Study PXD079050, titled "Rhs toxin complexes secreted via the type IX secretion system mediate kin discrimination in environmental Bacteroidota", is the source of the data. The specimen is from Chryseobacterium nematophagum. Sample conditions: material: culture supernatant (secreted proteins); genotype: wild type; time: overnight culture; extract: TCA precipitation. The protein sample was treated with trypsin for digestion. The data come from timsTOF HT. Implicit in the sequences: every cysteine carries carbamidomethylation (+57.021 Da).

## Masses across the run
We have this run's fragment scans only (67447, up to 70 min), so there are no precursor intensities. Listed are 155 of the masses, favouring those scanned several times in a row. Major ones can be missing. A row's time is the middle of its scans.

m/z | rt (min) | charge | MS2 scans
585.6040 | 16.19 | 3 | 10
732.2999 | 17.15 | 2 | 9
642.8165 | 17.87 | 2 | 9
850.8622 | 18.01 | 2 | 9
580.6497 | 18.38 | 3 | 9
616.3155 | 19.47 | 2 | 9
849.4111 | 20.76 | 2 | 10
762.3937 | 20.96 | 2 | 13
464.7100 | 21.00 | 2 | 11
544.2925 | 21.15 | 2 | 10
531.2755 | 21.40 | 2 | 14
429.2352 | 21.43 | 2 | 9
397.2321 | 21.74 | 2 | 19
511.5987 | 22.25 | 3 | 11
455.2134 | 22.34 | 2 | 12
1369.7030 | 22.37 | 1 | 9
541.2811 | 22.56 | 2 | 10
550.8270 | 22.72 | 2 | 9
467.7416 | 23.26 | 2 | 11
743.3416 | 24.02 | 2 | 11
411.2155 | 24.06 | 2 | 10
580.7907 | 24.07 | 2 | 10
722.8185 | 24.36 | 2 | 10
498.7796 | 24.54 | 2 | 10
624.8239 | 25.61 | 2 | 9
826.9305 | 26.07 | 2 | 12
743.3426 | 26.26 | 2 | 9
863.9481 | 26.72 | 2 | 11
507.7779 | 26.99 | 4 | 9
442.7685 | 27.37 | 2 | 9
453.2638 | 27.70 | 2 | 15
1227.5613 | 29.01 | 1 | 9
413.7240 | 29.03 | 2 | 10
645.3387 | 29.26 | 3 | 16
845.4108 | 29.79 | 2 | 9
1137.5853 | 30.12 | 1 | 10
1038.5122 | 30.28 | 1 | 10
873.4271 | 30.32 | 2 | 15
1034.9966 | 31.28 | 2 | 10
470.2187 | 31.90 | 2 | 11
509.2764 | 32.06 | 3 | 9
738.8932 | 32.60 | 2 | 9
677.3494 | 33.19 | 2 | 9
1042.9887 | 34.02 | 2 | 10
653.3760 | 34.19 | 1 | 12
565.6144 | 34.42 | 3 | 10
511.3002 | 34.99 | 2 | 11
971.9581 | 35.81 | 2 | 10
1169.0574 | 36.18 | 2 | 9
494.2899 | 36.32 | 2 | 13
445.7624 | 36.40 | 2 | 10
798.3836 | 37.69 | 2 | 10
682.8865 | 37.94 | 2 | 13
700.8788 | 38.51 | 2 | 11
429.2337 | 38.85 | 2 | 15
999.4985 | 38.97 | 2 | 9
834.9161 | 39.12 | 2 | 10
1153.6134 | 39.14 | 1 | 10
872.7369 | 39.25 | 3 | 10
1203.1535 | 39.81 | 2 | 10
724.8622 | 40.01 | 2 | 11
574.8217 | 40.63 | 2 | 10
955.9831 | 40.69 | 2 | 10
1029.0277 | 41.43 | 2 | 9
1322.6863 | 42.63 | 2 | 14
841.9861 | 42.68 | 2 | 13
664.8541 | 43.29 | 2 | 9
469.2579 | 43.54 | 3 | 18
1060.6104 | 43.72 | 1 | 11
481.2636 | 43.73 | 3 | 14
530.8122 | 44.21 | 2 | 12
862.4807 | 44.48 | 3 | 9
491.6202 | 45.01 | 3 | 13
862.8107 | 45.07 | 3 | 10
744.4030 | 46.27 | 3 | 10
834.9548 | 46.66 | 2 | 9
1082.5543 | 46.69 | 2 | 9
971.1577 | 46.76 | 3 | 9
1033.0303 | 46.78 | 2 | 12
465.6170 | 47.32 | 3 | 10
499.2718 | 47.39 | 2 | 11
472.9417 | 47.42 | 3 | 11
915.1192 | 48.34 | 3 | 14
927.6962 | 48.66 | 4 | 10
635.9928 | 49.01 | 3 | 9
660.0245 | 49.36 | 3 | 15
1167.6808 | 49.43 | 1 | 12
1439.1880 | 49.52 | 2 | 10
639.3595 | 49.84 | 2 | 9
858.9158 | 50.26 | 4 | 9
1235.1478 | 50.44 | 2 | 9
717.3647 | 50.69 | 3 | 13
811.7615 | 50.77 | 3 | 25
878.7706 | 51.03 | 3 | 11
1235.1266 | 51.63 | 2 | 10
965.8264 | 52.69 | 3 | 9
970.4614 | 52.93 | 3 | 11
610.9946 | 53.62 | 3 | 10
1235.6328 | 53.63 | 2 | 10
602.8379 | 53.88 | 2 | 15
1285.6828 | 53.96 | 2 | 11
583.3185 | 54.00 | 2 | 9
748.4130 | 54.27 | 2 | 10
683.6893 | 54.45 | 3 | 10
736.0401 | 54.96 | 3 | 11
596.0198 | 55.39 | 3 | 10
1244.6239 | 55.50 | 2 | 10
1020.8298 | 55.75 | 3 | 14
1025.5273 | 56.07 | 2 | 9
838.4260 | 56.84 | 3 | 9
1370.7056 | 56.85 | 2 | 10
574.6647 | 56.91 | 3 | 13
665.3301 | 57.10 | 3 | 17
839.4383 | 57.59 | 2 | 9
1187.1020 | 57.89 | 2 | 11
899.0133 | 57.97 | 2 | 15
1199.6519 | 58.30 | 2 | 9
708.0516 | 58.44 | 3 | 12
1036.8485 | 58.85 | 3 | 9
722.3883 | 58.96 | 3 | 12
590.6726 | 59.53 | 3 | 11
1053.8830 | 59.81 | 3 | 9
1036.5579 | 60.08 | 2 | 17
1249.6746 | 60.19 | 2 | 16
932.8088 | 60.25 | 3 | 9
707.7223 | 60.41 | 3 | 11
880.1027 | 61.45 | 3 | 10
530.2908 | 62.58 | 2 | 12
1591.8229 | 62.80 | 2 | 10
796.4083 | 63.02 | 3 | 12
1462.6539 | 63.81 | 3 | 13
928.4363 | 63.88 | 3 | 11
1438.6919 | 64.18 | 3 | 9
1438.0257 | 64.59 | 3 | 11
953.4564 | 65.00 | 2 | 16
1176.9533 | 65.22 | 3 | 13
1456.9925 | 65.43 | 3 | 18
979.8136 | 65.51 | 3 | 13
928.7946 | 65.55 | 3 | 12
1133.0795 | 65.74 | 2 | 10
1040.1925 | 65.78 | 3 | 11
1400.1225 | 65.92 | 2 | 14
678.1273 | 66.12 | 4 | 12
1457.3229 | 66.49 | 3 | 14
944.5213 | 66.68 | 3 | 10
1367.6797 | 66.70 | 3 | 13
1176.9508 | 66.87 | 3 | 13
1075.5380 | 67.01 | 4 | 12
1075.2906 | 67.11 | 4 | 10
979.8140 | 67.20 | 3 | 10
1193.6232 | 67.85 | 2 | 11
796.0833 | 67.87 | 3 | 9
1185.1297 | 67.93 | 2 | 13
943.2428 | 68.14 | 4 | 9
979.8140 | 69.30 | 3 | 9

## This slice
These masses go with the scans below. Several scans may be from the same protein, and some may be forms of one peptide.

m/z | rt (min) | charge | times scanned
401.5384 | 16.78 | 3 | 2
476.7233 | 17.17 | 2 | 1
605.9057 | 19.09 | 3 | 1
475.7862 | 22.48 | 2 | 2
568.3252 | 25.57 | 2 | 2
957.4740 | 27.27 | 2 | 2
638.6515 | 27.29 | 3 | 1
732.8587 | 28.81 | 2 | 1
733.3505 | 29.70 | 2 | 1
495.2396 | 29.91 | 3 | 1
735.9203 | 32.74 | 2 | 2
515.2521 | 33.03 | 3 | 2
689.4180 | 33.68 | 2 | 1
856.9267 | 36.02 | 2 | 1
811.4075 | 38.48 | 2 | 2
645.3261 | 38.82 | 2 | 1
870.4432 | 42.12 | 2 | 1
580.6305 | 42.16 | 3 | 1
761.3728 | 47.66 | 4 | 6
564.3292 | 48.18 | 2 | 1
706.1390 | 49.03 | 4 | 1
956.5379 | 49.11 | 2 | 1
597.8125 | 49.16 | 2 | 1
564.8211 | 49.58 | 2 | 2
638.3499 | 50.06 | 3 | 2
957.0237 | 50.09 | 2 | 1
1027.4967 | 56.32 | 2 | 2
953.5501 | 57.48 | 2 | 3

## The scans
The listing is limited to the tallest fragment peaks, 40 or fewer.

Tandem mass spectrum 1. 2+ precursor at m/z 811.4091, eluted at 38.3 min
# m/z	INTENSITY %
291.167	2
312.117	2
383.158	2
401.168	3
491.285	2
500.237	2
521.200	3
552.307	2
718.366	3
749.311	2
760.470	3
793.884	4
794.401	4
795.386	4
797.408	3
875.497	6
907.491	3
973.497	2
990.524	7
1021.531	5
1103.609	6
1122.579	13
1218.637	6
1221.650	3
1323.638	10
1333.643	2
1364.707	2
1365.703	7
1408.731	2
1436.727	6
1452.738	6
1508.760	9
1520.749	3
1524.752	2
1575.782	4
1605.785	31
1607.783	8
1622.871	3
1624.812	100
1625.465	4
Ion assignments: 794.401 (y7+); 907.491 (y8+ +L); 1021.531 (y9+ +N); 1122.579 (y10+ +T); 1221.650 (y11+ +V); 401.168 (b4+); 500.237 (b5+ +V); 312.117 (b3-H2O+); 383.158 (b4-H2O+)
Interpretation: EEAAVTNLENGTFVK
Reliability: 90%
Probably mixed in: NGSFDIDDRISLGSK, 2+, precursor 812.41. Ions: 291.167 (y3+); 491.285 (y5+); 521.200 (b5+); 749.311 (b7+); 760.470 (y7+); 875.497 (y8+); 990.524 (y9+); 1103.609 (y10+); 1218.637 (y11+); 1333.643 (b12+); 1365.703 (y12+); 1452.738 (y13+)

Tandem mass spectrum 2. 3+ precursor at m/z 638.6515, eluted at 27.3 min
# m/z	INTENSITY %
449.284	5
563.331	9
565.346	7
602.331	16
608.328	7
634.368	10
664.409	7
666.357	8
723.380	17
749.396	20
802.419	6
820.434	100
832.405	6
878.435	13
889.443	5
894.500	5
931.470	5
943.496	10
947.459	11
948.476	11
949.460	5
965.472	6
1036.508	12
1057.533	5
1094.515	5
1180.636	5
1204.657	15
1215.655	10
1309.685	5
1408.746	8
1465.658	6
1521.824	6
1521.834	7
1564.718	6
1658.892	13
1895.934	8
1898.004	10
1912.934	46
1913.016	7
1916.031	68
Ion assignments: 666.357 (y5+); 723.380 (y6+ +G); 820.434 (y7+ +P); 1036.508 (y9+ +SE); 1465.658 (y13+); 1564.718 (y14+ +V); 832.405 (y15++ +V); 449.284 (b4+); 563.331 (b5+ +N); 634.368 (b6+ +A); 749.396 (b7+ +D); 878.435 (b8+ +E); 965.472 (b9+ +S); 1094.515 (b10+ +E); 802.419 (y7-H2O+); 931.470 (y8-H2O+); 947.459 (b9-H2O+)
Interpretation: HLVVNADESEPGTFKDR
Reliability: 99%
Probably mixed in: KEHLVEATNTEVKVYR, 3+, precursor 639.34. Ions: 565.346 (y4+); 894.500 (y7+); 1180.636 (y10+); 1309.685 (y11+); 1408.746 (y12+); 1521.834 (y13+); 1658.892 (y14+)

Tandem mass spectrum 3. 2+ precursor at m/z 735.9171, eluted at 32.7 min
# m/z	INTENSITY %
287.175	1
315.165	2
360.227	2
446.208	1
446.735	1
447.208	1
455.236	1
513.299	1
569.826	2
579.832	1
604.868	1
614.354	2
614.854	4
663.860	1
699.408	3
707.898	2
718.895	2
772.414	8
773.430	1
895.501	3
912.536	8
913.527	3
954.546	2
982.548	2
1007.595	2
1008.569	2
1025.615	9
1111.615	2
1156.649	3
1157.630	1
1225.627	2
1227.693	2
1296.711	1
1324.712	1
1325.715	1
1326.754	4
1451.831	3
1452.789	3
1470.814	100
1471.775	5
Ion assignments: 360.227 (y3+ +NVK); 699.408 (y6+ +PIE); 912.536 (y8+ +GR); 1025.615 (y9+ +L); 513.299 (y9++); 1156.649 (y10+ +M); 1227.693 (y11+ +A); 614.354 (y11++); 1326.754 (y12+ +V); 315.165 (b4+); 446.208 (b5+ +M); 772.414 (b8+ +LGR); 982.548 (b10+ +PI); 1111.615 (b11+ +E); 1225.627 (b12+ +N); 1324.712 (b13+ +V); 895.501 (y8-NH3+); 1007.595 (y9-H2O+); 1008.569 (y9-NH3+); 569.826 (y10-H2O++); 1296.711 (a13+); 1470.814 (precursor+); 614.854 (y11++ 13C); 1325.715 (b13+ 13C)
Interpretation: GSVAMLGRPIENVK
Reliability: 99%

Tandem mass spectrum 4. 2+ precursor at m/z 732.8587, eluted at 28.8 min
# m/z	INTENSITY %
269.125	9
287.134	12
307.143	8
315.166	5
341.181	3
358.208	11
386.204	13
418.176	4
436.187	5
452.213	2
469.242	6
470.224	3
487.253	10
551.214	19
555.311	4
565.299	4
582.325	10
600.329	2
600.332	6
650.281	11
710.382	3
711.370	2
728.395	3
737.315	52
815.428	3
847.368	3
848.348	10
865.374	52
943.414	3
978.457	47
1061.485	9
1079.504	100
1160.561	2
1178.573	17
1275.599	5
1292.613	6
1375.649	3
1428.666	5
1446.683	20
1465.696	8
Ion assignments: 307.143 (y2+ +CK); 436.187 (y3+ +E); 551.214 (y4+ +D); 650.281 (y5+ +V); 737.315 (y6+ +S); 865.374 (y7+ +Q); 978.457 (y8+ +L); 1079.504 (y9+ +T); 1178.573 (y10+ +V); 1292.613 (y11+ +N); 287.134 (b3+ +ATN); 386.204 (b4+ +V); 487.253 (b5+ +T); 600.332 (b6+ +L); 728.395 (b7+ +Q); 815.428 (b8+ +S); 418.176 (y3-H2O+); 847.368 (y7-H2O+); 848.348 (y7-NH3+); 1160.561 (y10-H2O+); 1275.599 (y11-NH3+); 1375.649 (y12-H2O+); 269.125 (b3-H2O+); 469.242 (b5-H2O+); 470.224 (b5-NH3+); 582.325 (b6-H2O+); 710.382 (b7-H2O+); 711.370 (b7-NH3+); 358.208 (a4+); 315.166 (TNV internal)
Interpretation: ATNVTLQSVDECK
Reliability: 99%

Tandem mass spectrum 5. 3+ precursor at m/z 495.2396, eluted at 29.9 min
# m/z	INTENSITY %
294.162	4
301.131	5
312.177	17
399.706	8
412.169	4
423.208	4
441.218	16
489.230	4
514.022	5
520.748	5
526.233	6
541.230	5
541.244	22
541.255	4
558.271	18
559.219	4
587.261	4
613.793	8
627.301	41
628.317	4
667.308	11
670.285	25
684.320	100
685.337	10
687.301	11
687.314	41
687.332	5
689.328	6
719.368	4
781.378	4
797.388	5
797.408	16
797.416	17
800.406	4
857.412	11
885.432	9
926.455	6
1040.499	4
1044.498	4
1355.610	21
Ion assignments: 312.177 (y2+ +HR); 441.218 (y3+ +E); 627.301 (y4+ +W); 684.320 (y5+ +G); 797.408 (y6+ +L); 926.455 (y7+ +E); 1040.499 (y8+ +N); 520.748 (y8++); 613.793 (y9++ +W); 1355.610 (y10+ +E); 558.271 (b4+); 687.314 (b5+ +E); 800.406 (b6+ +L); 857.412 (b7+ +G); 423.208 (y3-H2O+); 541.244 (b4-NH3+); 670.285 (b5-NH3+); 489.230 (precursor-H2O+++); 301.131 (WN internal); 559.219 (EWNE internal)
Interpretation: KEWNELGWEHR
Reliability: 99%

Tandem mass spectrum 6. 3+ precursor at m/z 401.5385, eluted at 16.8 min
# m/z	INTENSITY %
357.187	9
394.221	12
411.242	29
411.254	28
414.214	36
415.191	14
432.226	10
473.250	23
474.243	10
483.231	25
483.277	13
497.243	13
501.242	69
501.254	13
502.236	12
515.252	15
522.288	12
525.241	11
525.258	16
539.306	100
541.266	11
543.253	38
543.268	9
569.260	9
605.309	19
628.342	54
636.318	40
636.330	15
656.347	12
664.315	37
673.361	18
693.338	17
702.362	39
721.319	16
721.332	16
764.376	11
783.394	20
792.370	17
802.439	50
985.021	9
Ion assignments: 411.242 (y3+ +HVR); 539.306 (y5+ +GA); 702.362 (y6+ +Y); 357.187 (b3+ +REA); 414.214 (b4+ +G); 501.242 (b5+ +S); 664.315 (b6+ +Y); 721.332 (b7+ +G); 792.370 (b8+ +A); 394.221 (y3-NH3+); 522.288 (y5-NH3+); 483.231 (b5-H2O+); 473.250 (a5+)
Interpretation: REAGSYGAHVR
Reliability: 99%

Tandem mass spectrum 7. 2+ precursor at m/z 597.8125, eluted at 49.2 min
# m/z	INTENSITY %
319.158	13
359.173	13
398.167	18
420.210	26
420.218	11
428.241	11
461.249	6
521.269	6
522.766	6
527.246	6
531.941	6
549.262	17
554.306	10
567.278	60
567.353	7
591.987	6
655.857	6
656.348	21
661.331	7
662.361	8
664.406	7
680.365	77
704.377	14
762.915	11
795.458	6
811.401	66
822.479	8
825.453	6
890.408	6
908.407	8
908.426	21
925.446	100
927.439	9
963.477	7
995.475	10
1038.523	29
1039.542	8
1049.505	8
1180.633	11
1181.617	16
Ion assignments: 319.158 (y3+ +DGK); 420.210 (y4+ +T); 567.278 (y5+ +F); 680.365 (y6+ +I); 811.401 (y7+ +M); 925.446 (y8+ +N); 1038.523 (y9+ +I); 549.262 (y5-H2O+); 908.426 (y8-NH3+); 359.173 (INM internal)
Interpretation: GVINMIFTDGK
Reliability: 99%

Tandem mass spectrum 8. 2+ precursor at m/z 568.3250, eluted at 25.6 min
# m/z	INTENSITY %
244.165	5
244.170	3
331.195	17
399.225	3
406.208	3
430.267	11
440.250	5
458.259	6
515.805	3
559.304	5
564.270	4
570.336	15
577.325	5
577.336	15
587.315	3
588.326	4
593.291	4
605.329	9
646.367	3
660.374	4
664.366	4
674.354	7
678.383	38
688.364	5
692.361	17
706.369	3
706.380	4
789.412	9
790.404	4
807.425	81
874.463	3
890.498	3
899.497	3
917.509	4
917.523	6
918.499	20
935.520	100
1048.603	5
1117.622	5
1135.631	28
Ion assignments: 244.165 (y2+ +PK); 331.195 (y3+ +S); 430.267 (y4+ +V); 577.336 (y5+ +F); 678.383 (y6+ +T); 807.425 (y7+ +E); 935.520 (y8+ +K); 1048.603 (y9+ +I); 458.259 (b4+); 559.304 (b5+ +T); 706.380 (b6+ +F); 660.374 (y6-H2O+); 789.412 (y7-H2O+); 790.404 (y7-NH3+); 917.509 (y8-H2O+); 918.499 (y8-NH3+); 515.805 (y9-H2O++); 440.250 (b4-H2O+); 688.364 (b6-H2O+); 874.463 (b8-H2O+); 1135.631 (precursor+)
Interpretation: SIKETFVSPK
Reliability: 99%

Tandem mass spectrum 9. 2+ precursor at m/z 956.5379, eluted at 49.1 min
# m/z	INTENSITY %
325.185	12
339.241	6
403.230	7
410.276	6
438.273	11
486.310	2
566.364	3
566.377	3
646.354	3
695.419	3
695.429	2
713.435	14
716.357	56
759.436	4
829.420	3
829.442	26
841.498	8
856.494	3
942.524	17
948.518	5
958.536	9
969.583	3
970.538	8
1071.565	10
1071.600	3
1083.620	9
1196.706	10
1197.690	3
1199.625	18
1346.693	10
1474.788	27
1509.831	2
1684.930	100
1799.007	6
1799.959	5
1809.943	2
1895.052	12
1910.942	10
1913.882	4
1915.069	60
Ion assignments: 403.230 (y3+ +IDR); 716.357 (y6+ +PTD); 829.442 (y7+ +L); 942.524 (y8+ +I); 1071.565 (y9+ +E); 1199.625 (y10+ +Q); 1346.693 (y11+ +F); 1474.788 (y12+ +K); 1684.930 (y14+ +PI); 325.185 (b3+ +INP); 438.273 (b4+ +I); 566.364 (b5+ +K); 713.435 (b6+ +F); 841.498 (b7+ +Q); 970.538 (b8+ +E); 1083.620 (b9+ +I); 1196.706 (b10+ +L); 1509.831 (b13+ +PTD); 695.419 (b6-H2O+); 410.276 (a4+); 339.241 (PIK internal); 486.310 (PIKF internal)
Interpretation: INPIKFQEILPTDIDR
Reliability: 99%

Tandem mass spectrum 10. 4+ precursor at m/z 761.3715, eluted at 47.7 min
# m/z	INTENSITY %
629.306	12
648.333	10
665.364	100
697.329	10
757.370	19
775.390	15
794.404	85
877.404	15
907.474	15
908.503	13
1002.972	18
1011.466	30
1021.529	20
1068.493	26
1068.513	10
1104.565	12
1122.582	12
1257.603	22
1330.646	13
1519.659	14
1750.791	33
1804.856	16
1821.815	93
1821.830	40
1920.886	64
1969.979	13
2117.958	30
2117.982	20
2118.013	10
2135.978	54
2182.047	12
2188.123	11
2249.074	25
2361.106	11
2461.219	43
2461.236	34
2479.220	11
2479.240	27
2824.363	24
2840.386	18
Relative to scan 1, the neutral mass is about 1420.65 Da heavier. The peaks in common include scan 1's y7+, y8+, y9+ and y10+. Moved by the same mass: scan 1's b4+ to 1821.815 (b16+ here), b5+ to 1920.886 (b17+ here).
Ion assignments: 665.364 (y6+); 794.404 (y7+ +E); 907.474 (y8+ +L); 1021.529 (y9+ +N); 1122.582 (y10+ +T); 775.390 (y20+++); 1750.791 (b15+); 1821.815 (b16+ +A); 1920.886 (b17+ +V); 1011.466 (b18++ +T); 2135.978 (b19+ +N); 1068.493 (b19++); 2249.074 (b20+ +L); 648.333 (y6-NH3+); 1104.565 (y10-H2O+); 2461.219 (y22-NH3+); 2824.363 (y25-NH3+); 1002.972 (b18-NH3++); 2117.958 (b19-H2O+); 2361.106 (b21-NH3+)
Interpretation: SNESFPGHFVYREEAAVTNLENGTFVK
Reliability: 90%

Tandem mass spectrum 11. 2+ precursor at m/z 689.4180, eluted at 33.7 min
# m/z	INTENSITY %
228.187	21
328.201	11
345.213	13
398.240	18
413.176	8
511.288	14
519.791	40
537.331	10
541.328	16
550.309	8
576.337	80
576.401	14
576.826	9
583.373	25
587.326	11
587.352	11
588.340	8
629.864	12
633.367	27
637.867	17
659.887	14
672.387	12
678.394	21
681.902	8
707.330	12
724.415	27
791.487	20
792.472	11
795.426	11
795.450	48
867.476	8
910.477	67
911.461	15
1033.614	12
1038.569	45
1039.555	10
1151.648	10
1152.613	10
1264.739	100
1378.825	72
Ion assignments: 587.352 (y5+); 724.415 (y6+ +H); 795.450 (y7+ +A); 910.477 (y8+ +D); 1038.569 (y9+ +K); 519.791 (y9++); 1151.648 (y10+ +L); 576.337 (y10++); 1264.739 (y11+ +L); 583.373 (b5+); 791.487 (b7+ +AH); 1033.614 (b9+ +IE); 328.201 (y3-NH3+)
Interpretation: LLLKDAHIEGIR
Reliability: 99%

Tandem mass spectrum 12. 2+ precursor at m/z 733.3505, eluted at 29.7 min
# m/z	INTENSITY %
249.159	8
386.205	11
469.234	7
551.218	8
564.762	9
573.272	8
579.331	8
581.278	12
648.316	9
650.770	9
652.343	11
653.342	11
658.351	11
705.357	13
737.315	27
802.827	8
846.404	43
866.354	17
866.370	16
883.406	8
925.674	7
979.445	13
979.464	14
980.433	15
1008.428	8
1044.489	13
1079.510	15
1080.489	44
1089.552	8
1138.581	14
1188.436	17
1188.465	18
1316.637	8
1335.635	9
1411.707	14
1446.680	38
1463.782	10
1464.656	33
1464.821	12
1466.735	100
Relative to scan 4, this peptide measures about 0.98 Da heavier. Shared peaks include scan 4's b4+, y4+ and y6+. Moved by the same mass: scan 4's y7+ to 866.354, y8+ to 979.445, y9+ to 1080.489.
Ion assignments: 551.218 (y4+); 737.315 (y6+ +SV); 866.354 (y7+ +Q[Deamidated]); 979.445 (y8+ +L); 1080.489 (y9+ +T); 386.205 (b4+); 581.278 (y10-H2O++)
Interpretation: ATNVTLQ[Deamidated]SVDECK
Reliability: 90%

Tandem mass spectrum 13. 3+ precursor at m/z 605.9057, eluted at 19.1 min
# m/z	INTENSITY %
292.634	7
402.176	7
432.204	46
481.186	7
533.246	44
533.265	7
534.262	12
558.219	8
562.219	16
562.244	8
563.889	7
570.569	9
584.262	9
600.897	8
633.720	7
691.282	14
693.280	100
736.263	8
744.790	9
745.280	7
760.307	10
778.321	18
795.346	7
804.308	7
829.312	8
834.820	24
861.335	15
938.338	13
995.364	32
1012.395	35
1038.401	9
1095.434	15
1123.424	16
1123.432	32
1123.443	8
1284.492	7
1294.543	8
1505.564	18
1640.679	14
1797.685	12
Ion assignments: 432.204 (y3+ +PCR); 533.246 (y4+ +T); 693.280 (y5+ +C); 1038.401 (y8+ +CGQ); 1505.564 (y12+); 834.820 (y13++ +Y); 562.244 (b4+); 691.282 (b5+ +E); 778.321 (b6+ +S); 938.338 (b7+ +C); 995.364 (b8+ +G); 1123.424 (b9+ +Q); 562.219 (b9++); 804.308 (y6-NH3+); 861.335 (y7-NH3+); 760.307 (b6-H2O+); 633.720 (b10-NH3++); 1095.434 (a9+)
Interpretation: FYNHESCGQCTPCR
Reliability: 99%

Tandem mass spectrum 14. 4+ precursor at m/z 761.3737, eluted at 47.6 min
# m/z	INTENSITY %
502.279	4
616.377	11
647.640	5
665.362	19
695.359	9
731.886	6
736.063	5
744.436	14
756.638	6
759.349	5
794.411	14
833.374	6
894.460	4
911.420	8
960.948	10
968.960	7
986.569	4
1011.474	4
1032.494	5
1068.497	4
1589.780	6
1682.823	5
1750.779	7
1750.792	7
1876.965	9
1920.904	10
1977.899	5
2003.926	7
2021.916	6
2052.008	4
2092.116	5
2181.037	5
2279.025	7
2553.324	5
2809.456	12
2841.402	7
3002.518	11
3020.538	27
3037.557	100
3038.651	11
Same precursor as scan 10 and at about the same time. Shared peaks include that scan's b15+, b17+, b18++, b19++, y6+ and y7+.
Ion assignments: 665.362 (y6+); 794.411 (y7+ +E); 2841.402 (y25+); 1750.779 (b15+); 911.420 (b16++ +A); 1920.904 (b17+ +V); 960.948 (b17++); 2021.916 (b18+ +T); 1011.474 (b18++); 1068.497 (b19++ +N); 2003.926 (b18-H2O+)
Interpretation: SNESFPGHFVYREEAAVTNLENGTFVK
Reliability: 90%

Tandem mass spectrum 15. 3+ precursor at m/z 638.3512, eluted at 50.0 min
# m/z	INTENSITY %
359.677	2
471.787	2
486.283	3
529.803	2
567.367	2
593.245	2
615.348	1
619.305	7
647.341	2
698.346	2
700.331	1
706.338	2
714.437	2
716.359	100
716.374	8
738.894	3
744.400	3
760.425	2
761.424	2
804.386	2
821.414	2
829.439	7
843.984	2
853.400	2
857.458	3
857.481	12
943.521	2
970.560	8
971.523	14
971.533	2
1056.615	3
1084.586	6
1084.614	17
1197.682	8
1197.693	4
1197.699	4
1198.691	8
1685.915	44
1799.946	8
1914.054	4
Ion assignments: 619.305 (y5+); 716.359 (y6+ +P); 829.439 (y7+ +L); 1685.915 (y14+); 1799.946 (y15+ +N); 971.523 (b8+); 1084.614 (b9+ +I); 1197.693 (b10+ +L); 698.346 (y6-H2O+); 943.521 (a8+); 1056.615 (a9+); 615.348 (PIKFQ[Deamidated] internal)
Interpretation: INPIKFQ[Deamidated]EILPTDIDR
Reliability: 50%
Alternatives: IN[Deamidated]PIKFQEILPTDIDR (confidence 35%); something else (confidence 15%)
Positional isomers that this scan does not fully resolve.

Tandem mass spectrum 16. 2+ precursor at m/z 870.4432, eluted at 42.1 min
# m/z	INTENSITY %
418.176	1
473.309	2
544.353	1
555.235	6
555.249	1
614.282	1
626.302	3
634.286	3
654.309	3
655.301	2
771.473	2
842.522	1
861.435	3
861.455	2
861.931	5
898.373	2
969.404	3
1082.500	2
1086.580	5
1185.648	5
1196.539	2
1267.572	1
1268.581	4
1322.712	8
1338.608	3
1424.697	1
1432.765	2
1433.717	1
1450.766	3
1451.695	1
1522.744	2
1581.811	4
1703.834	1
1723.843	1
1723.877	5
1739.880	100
Ion assignments: 473.309 (y5+); 544.353 (y6+ +A); 771.473 (y8+ +IN); 1086.580 (y11+ +DEA); 1185.648 (y12+ +V); 1322.712 (y13+ +H); 1450.766 (y14+ +Q); 1581.811 (y15+ +M); 418.176 (b4+); 555.235 (b5+ +H); 654.309 (b6+ +V); 898.373 (b8+ +DE); 969.404 (b9+ +A); 1082.500 (b10+ +I); 1196.539 (b11+ +N); 1267.572 (b12+ +A); 634.286 (b12++); 1338.608 (b13+ +A); 1451.695 (b14+ +L); 1522.744 (b15+ +A); 1432.765 (y14-H2O+); 861.435 (precursor-H2O++); 861.931 (precursor-NH3++); 1739.880 (precursor+)
Interpretation: GTMQHVDEAINAALAAK
Reliability: 99%

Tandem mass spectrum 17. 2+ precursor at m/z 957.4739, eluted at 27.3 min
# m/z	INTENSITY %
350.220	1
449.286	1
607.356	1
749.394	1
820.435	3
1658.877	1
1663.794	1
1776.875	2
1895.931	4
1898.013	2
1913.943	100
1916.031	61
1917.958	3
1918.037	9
The same neutral mass as scan 2, at another charge and at about the same time. Recurring here: scan 2's b4+, b7+ and y7+.
Ion assignments: 820.435 (y7+); 1663.794 (y15+); 1776.875 (y16+ +L); 350.220 (b3+ +HLV); 449.286 (b4+ +V); 749.394 (b7+ +NAD); 1913.943 (precursor+)
Interpretation: HLVVNADESEPGTFKDR
Reliability: 90%

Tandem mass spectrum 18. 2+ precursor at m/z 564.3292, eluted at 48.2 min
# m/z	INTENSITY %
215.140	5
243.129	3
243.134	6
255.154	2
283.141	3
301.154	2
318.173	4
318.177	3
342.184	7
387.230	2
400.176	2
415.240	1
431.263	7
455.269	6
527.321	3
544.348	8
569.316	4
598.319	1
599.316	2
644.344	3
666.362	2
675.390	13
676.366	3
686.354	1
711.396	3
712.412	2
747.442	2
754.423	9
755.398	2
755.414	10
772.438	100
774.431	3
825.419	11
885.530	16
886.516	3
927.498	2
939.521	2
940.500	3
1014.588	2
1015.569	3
Ion assignments: 318.177 (y3+ +NGK); 431.263 (y4+ +I); 544.348 (y5+ +I); 675.390 (y6+ +M); 772.438 (y7+ +P); 885.530 (y8+ +I); 243.134 (b2+ +IE); 301.154 (y3-NH3+); 527.321 (y5-NH3+); 755.414 (y7-NH3+); 215.140 (a2+); 342.184 (IPM internal); 455.269 (IPMI internal); 569.316 (PMIIN internal)
Interpretation: IEIPMIINGK
Reliability: 99%

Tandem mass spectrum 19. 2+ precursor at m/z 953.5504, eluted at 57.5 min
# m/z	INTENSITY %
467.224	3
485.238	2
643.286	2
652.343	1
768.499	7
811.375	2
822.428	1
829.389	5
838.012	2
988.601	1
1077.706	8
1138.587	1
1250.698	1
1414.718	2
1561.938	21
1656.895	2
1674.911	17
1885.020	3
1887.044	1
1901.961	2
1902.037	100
Ion assignments: 768.499 (y7+); 1077.706 (y10+ +PIV); 1561.938 (y16+); 838.012 (y17++ +I); 643.286 (b7+); 829.389 (b9+ +SV); 1138.587 (b12+ +PIV); 811.375 (b9-H2O+); 485.238 (PGGSSV internal)
Interpretation: ACIPGGSSVPIVPANLLLK
Reliability: 90%

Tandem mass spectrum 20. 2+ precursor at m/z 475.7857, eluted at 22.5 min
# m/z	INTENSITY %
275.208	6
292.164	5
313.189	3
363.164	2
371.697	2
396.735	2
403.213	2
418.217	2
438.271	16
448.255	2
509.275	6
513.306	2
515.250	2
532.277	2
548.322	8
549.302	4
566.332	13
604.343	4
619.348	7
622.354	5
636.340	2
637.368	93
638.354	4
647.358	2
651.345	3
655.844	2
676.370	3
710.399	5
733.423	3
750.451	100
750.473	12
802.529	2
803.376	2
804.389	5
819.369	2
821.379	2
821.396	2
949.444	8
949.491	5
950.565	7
Ion assignments: 275.208 (y2+ +KK); 438.271 (y3+ +Y); 566.332 (y4+ +Q); 637.368 (y5+ +A); 750.451 (y6+ +I); 513.306 (b5+); 676.370 (b6+ +Y); 548.322 (y4-H2O+); 549.302 (y4-NH3+); 733.423 (y6-NH3+); 950.565 (precursor+); 292.164 (YK internal); 313.189 (IAQ internal); 363.164 (AQY internal)
Interpretation: SLIAQYKK
Reliability: 99%

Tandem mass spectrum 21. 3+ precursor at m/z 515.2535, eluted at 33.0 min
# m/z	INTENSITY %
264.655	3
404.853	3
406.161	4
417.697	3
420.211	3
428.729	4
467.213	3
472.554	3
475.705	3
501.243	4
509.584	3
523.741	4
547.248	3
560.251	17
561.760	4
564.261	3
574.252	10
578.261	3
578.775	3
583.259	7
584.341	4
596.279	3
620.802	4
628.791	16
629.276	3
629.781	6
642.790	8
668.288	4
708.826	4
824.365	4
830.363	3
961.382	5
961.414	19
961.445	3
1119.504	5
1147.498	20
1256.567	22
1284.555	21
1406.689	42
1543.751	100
Ion assignments: 1406.689 (y10+); 961.414 (b7+); 1147.498 (b8+ +W); 574.252 (b8++); 1284.555 (b9+ +H); 1119.504 (a8+); 1256.567 (a9+); 1543.751 (precursor+); 406.161 (EFE internal)
Interpretation: HFRDEFEWHIK
Reliability: 90%

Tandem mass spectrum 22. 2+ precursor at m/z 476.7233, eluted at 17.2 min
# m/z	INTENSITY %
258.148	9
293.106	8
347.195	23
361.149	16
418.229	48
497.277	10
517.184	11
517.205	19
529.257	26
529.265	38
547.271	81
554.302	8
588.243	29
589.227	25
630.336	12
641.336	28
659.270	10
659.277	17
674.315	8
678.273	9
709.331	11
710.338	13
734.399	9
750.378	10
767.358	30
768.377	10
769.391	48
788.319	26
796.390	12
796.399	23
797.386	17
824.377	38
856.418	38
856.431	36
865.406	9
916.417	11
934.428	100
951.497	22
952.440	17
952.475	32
Ion assignments: 347.195 (y3+ +AEK); 418.229 (y4+ +A); 547.271 (y5+ +E); 710.338 (y6+ +Y); 767.358 (y7+ +G); 824.377 (y8+ +G); 258.148 (y2-H2O+); 529.265 (y5-H2O+); 517.205 (b5-H2O+); 588.243 (b6-H2O+); 589.227 (b6-NH3+); 659.277 (b7-H2O+); 788.319 (b8-H2O+); 952.440 (precursor+)
Interpretation: QGGYEAAEK
Reliability: 99%

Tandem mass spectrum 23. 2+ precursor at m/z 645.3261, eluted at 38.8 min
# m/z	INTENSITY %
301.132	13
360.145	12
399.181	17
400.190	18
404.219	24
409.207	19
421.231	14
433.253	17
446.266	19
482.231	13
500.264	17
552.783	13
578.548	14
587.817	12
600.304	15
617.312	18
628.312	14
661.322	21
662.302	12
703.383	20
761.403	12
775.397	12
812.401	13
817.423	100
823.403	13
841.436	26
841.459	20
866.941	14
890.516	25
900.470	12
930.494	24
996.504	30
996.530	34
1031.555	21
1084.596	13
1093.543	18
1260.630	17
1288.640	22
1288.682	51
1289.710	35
Ion assignments: 404.219 (y3+ +QEK); 703.383 (y5+ +WL); 817.423 (y6+ +N); 409.207 (y6++); 930.494 (y7+ +I); 1031.555 (y8+ +T); 360.145 (b3+ +EET); 500.264 (y4-NH3+)
Interpretation: EETINWLQEK
Reliability: 99%

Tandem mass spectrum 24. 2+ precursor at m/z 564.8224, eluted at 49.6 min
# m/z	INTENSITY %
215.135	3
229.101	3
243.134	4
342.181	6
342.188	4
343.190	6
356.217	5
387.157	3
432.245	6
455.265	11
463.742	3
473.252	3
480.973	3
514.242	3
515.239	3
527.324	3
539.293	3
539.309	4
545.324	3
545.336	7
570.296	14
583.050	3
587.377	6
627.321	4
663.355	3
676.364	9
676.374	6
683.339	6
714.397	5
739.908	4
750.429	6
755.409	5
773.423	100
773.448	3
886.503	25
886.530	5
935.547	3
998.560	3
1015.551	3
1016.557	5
Relative to scan 18, this peptide measures about 0.99 Da heavier. The peaks in common include that scan's b2+. Moved by the same mass: scan 18's y4+ to 432.245, y5+ to 545.324, y6+ to 676.374, y7+ to 773.423, y8+ to 886.503.
Ion assignments: 432.245 (y4+); 545.324 (y5+ +I); 676.374 (y6+ +M); 773.423 (y7+ +P); 886.503 (y8+ +I); 1015.551 (y9+ +E); 243.134 (b2+ +IE); 356.217 (b3+ +I); 215.135 (a2+); 229.101 (PM internal); 455.265 (IPMI internal); 570.296 (PMIIN[Deamidated] internal); 627.321 (PMIIN[Deamidated]G internal)
Interpretation: IEIPMIIN[Deamidated]GK
Reliability: 90%

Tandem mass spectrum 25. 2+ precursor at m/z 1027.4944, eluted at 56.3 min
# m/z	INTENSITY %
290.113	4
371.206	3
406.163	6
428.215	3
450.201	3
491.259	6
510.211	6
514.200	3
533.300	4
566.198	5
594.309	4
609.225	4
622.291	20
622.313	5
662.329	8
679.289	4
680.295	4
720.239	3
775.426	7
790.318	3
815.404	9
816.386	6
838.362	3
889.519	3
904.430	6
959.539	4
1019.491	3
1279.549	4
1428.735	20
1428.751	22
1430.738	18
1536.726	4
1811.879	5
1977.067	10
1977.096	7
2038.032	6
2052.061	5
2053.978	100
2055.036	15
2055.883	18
Ion assignments: 533.300 (y5+); 662.329 (y6+ +E); 775.426 (y7+ +L); 959.539 (y9+ +AL); 1811.879 (y16+); 679.289 (b7+); 1279.549 (b13+); 816.386 (y15-NH3++); 2053.978 (precursor+)
Interpretation: GGGAYICGEETALLESLEGK
Reliability: 90%

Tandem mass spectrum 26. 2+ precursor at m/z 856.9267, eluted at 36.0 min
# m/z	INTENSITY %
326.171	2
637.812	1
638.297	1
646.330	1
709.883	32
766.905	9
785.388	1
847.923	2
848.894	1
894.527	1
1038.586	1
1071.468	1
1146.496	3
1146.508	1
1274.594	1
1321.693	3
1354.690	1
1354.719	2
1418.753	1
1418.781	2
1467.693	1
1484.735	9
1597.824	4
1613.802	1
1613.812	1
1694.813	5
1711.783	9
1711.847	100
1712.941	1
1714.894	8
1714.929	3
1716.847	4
Ion assignments: 1146.496 (y9+); 1274.594 (y10+ +K); 637.812 (y10++); 1484.735 (y12+ +PI); 1597.824 (y13+ +L); 326.171 (b3+ +DLP); 1467.693 (y12-NH3+); 847.923 (precursor-H2O++)
Interpretation: DLPIKNTAFSQCYR
Reliability: 90%

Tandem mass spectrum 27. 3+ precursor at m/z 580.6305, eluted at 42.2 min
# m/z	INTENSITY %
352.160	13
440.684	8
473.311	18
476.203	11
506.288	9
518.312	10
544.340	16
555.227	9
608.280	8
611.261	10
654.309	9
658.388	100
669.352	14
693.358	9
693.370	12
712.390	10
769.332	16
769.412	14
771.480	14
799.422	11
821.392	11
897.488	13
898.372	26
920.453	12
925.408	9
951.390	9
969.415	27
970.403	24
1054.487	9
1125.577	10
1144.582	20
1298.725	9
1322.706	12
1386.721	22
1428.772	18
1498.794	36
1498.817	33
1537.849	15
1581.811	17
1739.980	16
The same neutral mass as scan 16, in a different charge state and at about the same time. Recurring here: that scan's b6+, b8+, b9+, y5+, y6+, y8+, y13+ and y15+.
Ion assignments: 473.311 (y5+); 544.340 (y6+ +A); 658.388 (y7+ +N); 771.480 (y8+ +I); 1322.706 (y13+); 1581.811 (y15+ +MQ); 555.227 (b5+); 654.309 (b6+ +V); 769.332 (b7+ +D); 898.372 (b8+ +E); 969.415 (b9+ +A); 440.684 (b8-H2O++); 951.390 (b9-H2O+); 476.203 (b9-H2O++); 352.160 (HVD internal)
Interpretation: GTMQHVDEAINAALAAK
Reliability: 99%

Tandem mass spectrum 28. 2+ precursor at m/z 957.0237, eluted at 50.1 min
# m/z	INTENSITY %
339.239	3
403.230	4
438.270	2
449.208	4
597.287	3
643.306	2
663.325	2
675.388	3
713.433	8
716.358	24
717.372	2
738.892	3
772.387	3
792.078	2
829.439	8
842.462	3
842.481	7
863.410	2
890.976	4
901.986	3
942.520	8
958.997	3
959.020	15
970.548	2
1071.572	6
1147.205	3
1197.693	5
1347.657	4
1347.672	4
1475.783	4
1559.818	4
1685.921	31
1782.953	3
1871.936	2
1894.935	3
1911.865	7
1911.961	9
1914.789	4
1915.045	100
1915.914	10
Relative to scan 9, this peptide measures about 0.97 Da heavier. The peaks in common include scan 9's b4+, b6+, y3+, y6+, y7+, y8+ and y9+. Shifted by that mass: that scan's b7+ to 842.481, b10+ to 1197.693, y11+ to 1347.672, y12+ to 1475.783, y14+ to 1685.921.
Ion assignments: 403.230 (y3+ +IDR); 716.358 (y6+ +PTD); 829.439 (y7+ +L); 942.520 (y8+ +I); 1071.572 (y9+ +E); 1347.672 (y11+ +FQ[Deamidated]); 1475.783 (y12+ +K); 1685.921 (y14+ +PI); 438.270 (b4+); 713.433 (b6+ +KF); 842.481 (b7+ +Q[Deamidated]); 1197.693 (b10+ +EIL); 1782.953 (y15-NH3+); 339.239 (PIK internal)
Interpretation: INPIKFQ[Deamidated]EILPTDIDR
Reliability: 99%

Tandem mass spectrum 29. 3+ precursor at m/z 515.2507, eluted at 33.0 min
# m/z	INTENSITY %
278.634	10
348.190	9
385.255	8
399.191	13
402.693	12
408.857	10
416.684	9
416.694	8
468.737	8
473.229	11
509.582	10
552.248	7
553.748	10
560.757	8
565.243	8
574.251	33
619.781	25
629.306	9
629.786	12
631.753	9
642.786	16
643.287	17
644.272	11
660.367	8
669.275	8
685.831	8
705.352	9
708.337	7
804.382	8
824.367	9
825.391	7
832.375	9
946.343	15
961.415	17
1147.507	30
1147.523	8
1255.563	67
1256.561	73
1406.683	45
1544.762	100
The same precursor as scan 21 and at about the same time. The peaks in common include that scan's b7+, b8+, b8++ and y10+.
Ion assignments: 1406.683 (y10+); 278.634 (b4++); 832.375 (b6+ +EF); 416.694 (b6++); 961.415 (b7+ +E); 1147.507 (b8+ +W); 574.251 (b8++); 642.786 (b9++ +H); 565.243 (b8-H2O++); 804.382 (a6+); 509.582 (precursor-NH3+++); 643.287 (b9++ 13C)
Interpretation: HFRDEFEWHIK
Reliability: 99%

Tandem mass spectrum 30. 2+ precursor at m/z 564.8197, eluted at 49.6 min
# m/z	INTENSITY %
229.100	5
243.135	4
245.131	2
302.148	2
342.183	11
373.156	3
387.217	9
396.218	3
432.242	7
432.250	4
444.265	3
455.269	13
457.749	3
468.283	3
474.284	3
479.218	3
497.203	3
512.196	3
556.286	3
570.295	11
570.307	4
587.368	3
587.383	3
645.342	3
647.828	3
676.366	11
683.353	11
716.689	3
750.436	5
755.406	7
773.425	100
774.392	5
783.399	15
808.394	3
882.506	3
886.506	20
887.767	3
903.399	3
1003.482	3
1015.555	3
The same precursor as scan 24 and at about the same time. Shared peaks include scan 24's b2+, y4+, y6+, y7+, y8+ and y9+.
Ion assignments: 432.242 (y4+); 676.366 (y6+ +MI); 773.425 (y7+ +P); 387.217 (y7++); 886.506 (y8+ +I); 1015.555 (y9+ +E); 243.135 (b2+ +IE); 229.100 (PM internal); 245.131 (MI internal); 342.183 (IPM internal); 455.269 (IPMI internal); 570.295 (PMIIN[Deamidated] internal)
Interpretation: IEIPMIIN[Deamidated]GK
Reliability: 90%

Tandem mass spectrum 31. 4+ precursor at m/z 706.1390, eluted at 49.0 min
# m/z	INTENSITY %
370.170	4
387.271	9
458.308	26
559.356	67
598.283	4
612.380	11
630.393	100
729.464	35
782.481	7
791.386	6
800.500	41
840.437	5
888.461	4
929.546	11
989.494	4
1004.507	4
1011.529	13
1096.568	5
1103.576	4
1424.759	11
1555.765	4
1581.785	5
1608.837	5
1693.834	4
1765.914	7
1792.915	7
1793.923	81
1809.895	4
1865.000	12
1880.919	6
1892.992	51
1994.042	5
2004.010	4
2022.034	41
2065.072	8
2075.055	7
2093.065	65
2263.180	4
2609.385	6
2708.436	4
Ion assignments: 387.271 (y3+ +LVR); 458.308 (y4+ +A); 559.356 (y5+ +T); 630.393 (y6+ +A); 729.464 (y7+ +V); 800.500 (y8+ +A); 929.546 (y9+ +E); 2609.385 (y26+); 2708.436 (y27+ +V); 1004.507 (b10+); 1103.576 (b11+ +V); 1424.759 (b14+ +IAH); 1608.837 (b16+ +PS); 840.437 (b17++ +A); 1793.923 (b18+ +N); 1892.992 (b19+ +V); 2022.034 (b20+ +E); 1011.529 (b20++); 2093.065 (b21+ +A); 1096.568 (b22++ +V); 2263.180 (b23+ +A); 612.380 (y6-H2O+); 782.481 (y8-H2O+); 888.461 (b18-H2O++); 2004.010 (b20-H2O+); 2075.055 (b21-H2O+); 1865.000 (a19+); 1994.042 (a20+); 2065.072 (a21+); 370.170 (PSAN internal); 598.283 (PSANVE internal)
Interpretation: IVGETGGKDFVIAHPSANVEAVATALVR
Reliability: 99%

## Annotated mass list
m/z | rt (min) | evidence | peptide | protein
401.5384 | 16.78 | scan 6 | REAGSYGAHVR | Serine--tRNA ligase (A0A3M7LEJ3)
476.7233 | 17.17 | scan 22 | QGGYEAAEK | nuoF
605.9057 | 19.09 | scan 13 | FYNHESCGQCTPCR | nuoF
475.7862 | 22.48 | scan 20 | SLIAQYKK | pruA
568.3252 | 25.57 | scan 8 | SIKETFVSPK | pruA
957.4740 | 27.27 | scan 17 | HLVVNADESEPGTFKDR | nuoF
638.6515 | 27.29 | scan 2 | HLVVNADESEPGTFKDR | nuoF
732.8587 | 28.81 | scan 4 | ATNVTLQSVDECK | DUF4468 domain-containing protein (A0A3M7LDC8)
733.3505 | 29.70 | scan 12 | ATNVTLQ[Deamidated]SVDECK | DUF4468 domain-containing protein (A0A3M7LDC8)
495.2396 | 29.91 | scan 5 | KEWNELGWEHR | pruA
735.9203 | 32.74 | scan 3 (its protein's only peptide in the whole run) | GSVAMLGRPIENVK | Arsenate reductase (Glutaredoxin) (A0A3M7TJ90) (rests on one peptide)
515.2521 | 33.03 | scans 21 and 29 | HFRDEFEWHIK | nuoF
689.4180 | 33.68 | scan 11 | LLLKDAHIEGIR | nuoF
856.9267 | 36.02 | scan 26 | DLPIKNTAFSQCYR | Serine--tRNA ligase (A0A3M7LEJ3)
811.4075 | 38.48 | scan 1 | EEAAVTNLENGTFVK | DUF4468 domain-containing protein (A0A3M7LDC8)
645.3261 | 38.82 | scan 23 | EETINWLQEK | DUF4468 domain-containing protein (A0A3M7LDC8)
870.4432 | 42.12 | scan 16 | GTMQHVDEAINAALAAK | pruA
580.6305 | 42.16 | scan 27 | GTMQHVDEAINAALAAK | pruA
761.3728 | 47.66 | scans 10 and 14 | SNESFPGHFVYREEAAVTNLENGTFVK | DUF4468 domain-containing protein (A0A3M7LDC8)
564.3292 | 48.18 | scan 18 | IEIPMIINGK | pruA
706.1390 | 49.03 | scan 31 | IVGETGGKDFVIAHPSANVEAVATALVR | pruA
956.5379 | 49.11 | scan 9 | INPIKFQEILPTDIDR | DUF4468 domain-containing protein (A0A3M7LDC8)
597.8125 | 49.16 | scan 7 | GVINMIFTDGK | pruA
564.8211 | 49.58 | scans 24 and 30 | IEIPMIIN[Deamidated]GK | pruA
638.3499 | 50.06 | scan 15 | INPIKFQ[Deamidated]EILPTDIDR (site uncertain) | DUF4468 domain-containing protein (A0A3M7LDC8)
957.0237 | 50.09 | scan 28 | INPIKFQ[Deamidated]EILPTDIDR | DUF4468 domain-containing protein (A0A3M7LDC8)
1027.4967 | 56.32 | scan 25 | GGGAYICGEETALLESLEGK | nuoF
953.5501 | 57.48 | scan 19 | ACIPGGSSVPIVPANLLLK | nuoF

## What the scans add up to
- Scans 1, 4, 9, 10, 12, 14, 15, 23 and 28: 5 peptides of DUF4468 domain-containing protein (D1632_10420, A0A3M7LDC8). These scans cover residues 23-32, 43-55, 71-86 and 90-116 of its 149 residues.
- Scans 2, 11, 13, 17, 19, 21, 22, 25 and 29: 7 peptides of NADH-quinone oxidoreductase subunit F (nuoF, A0A3M7LEB7). These scans cover residues 5-16, 24-32, 76-92, 164-183, 281-299, 348-361 and 416-426 of its 452 residues.
- Scans 5, 7, 8, 16, 18, 20, 24, 27, 30 and 31: 7 peptides of L-glutamate gamma-semialdehyde dehydrogenase (pruA, A0A3M7LAH3). These scans cover residues 28-35, 41-50, 76-103, 236-246, 290-317 and 524-533 of its 541 residues.
- Scans 6 and 26: 2 peptides of Serine--tRNA ligase (D1632_01045, A0A3M7LEJ3). These scans cover residues 251-275 of its 423 residues.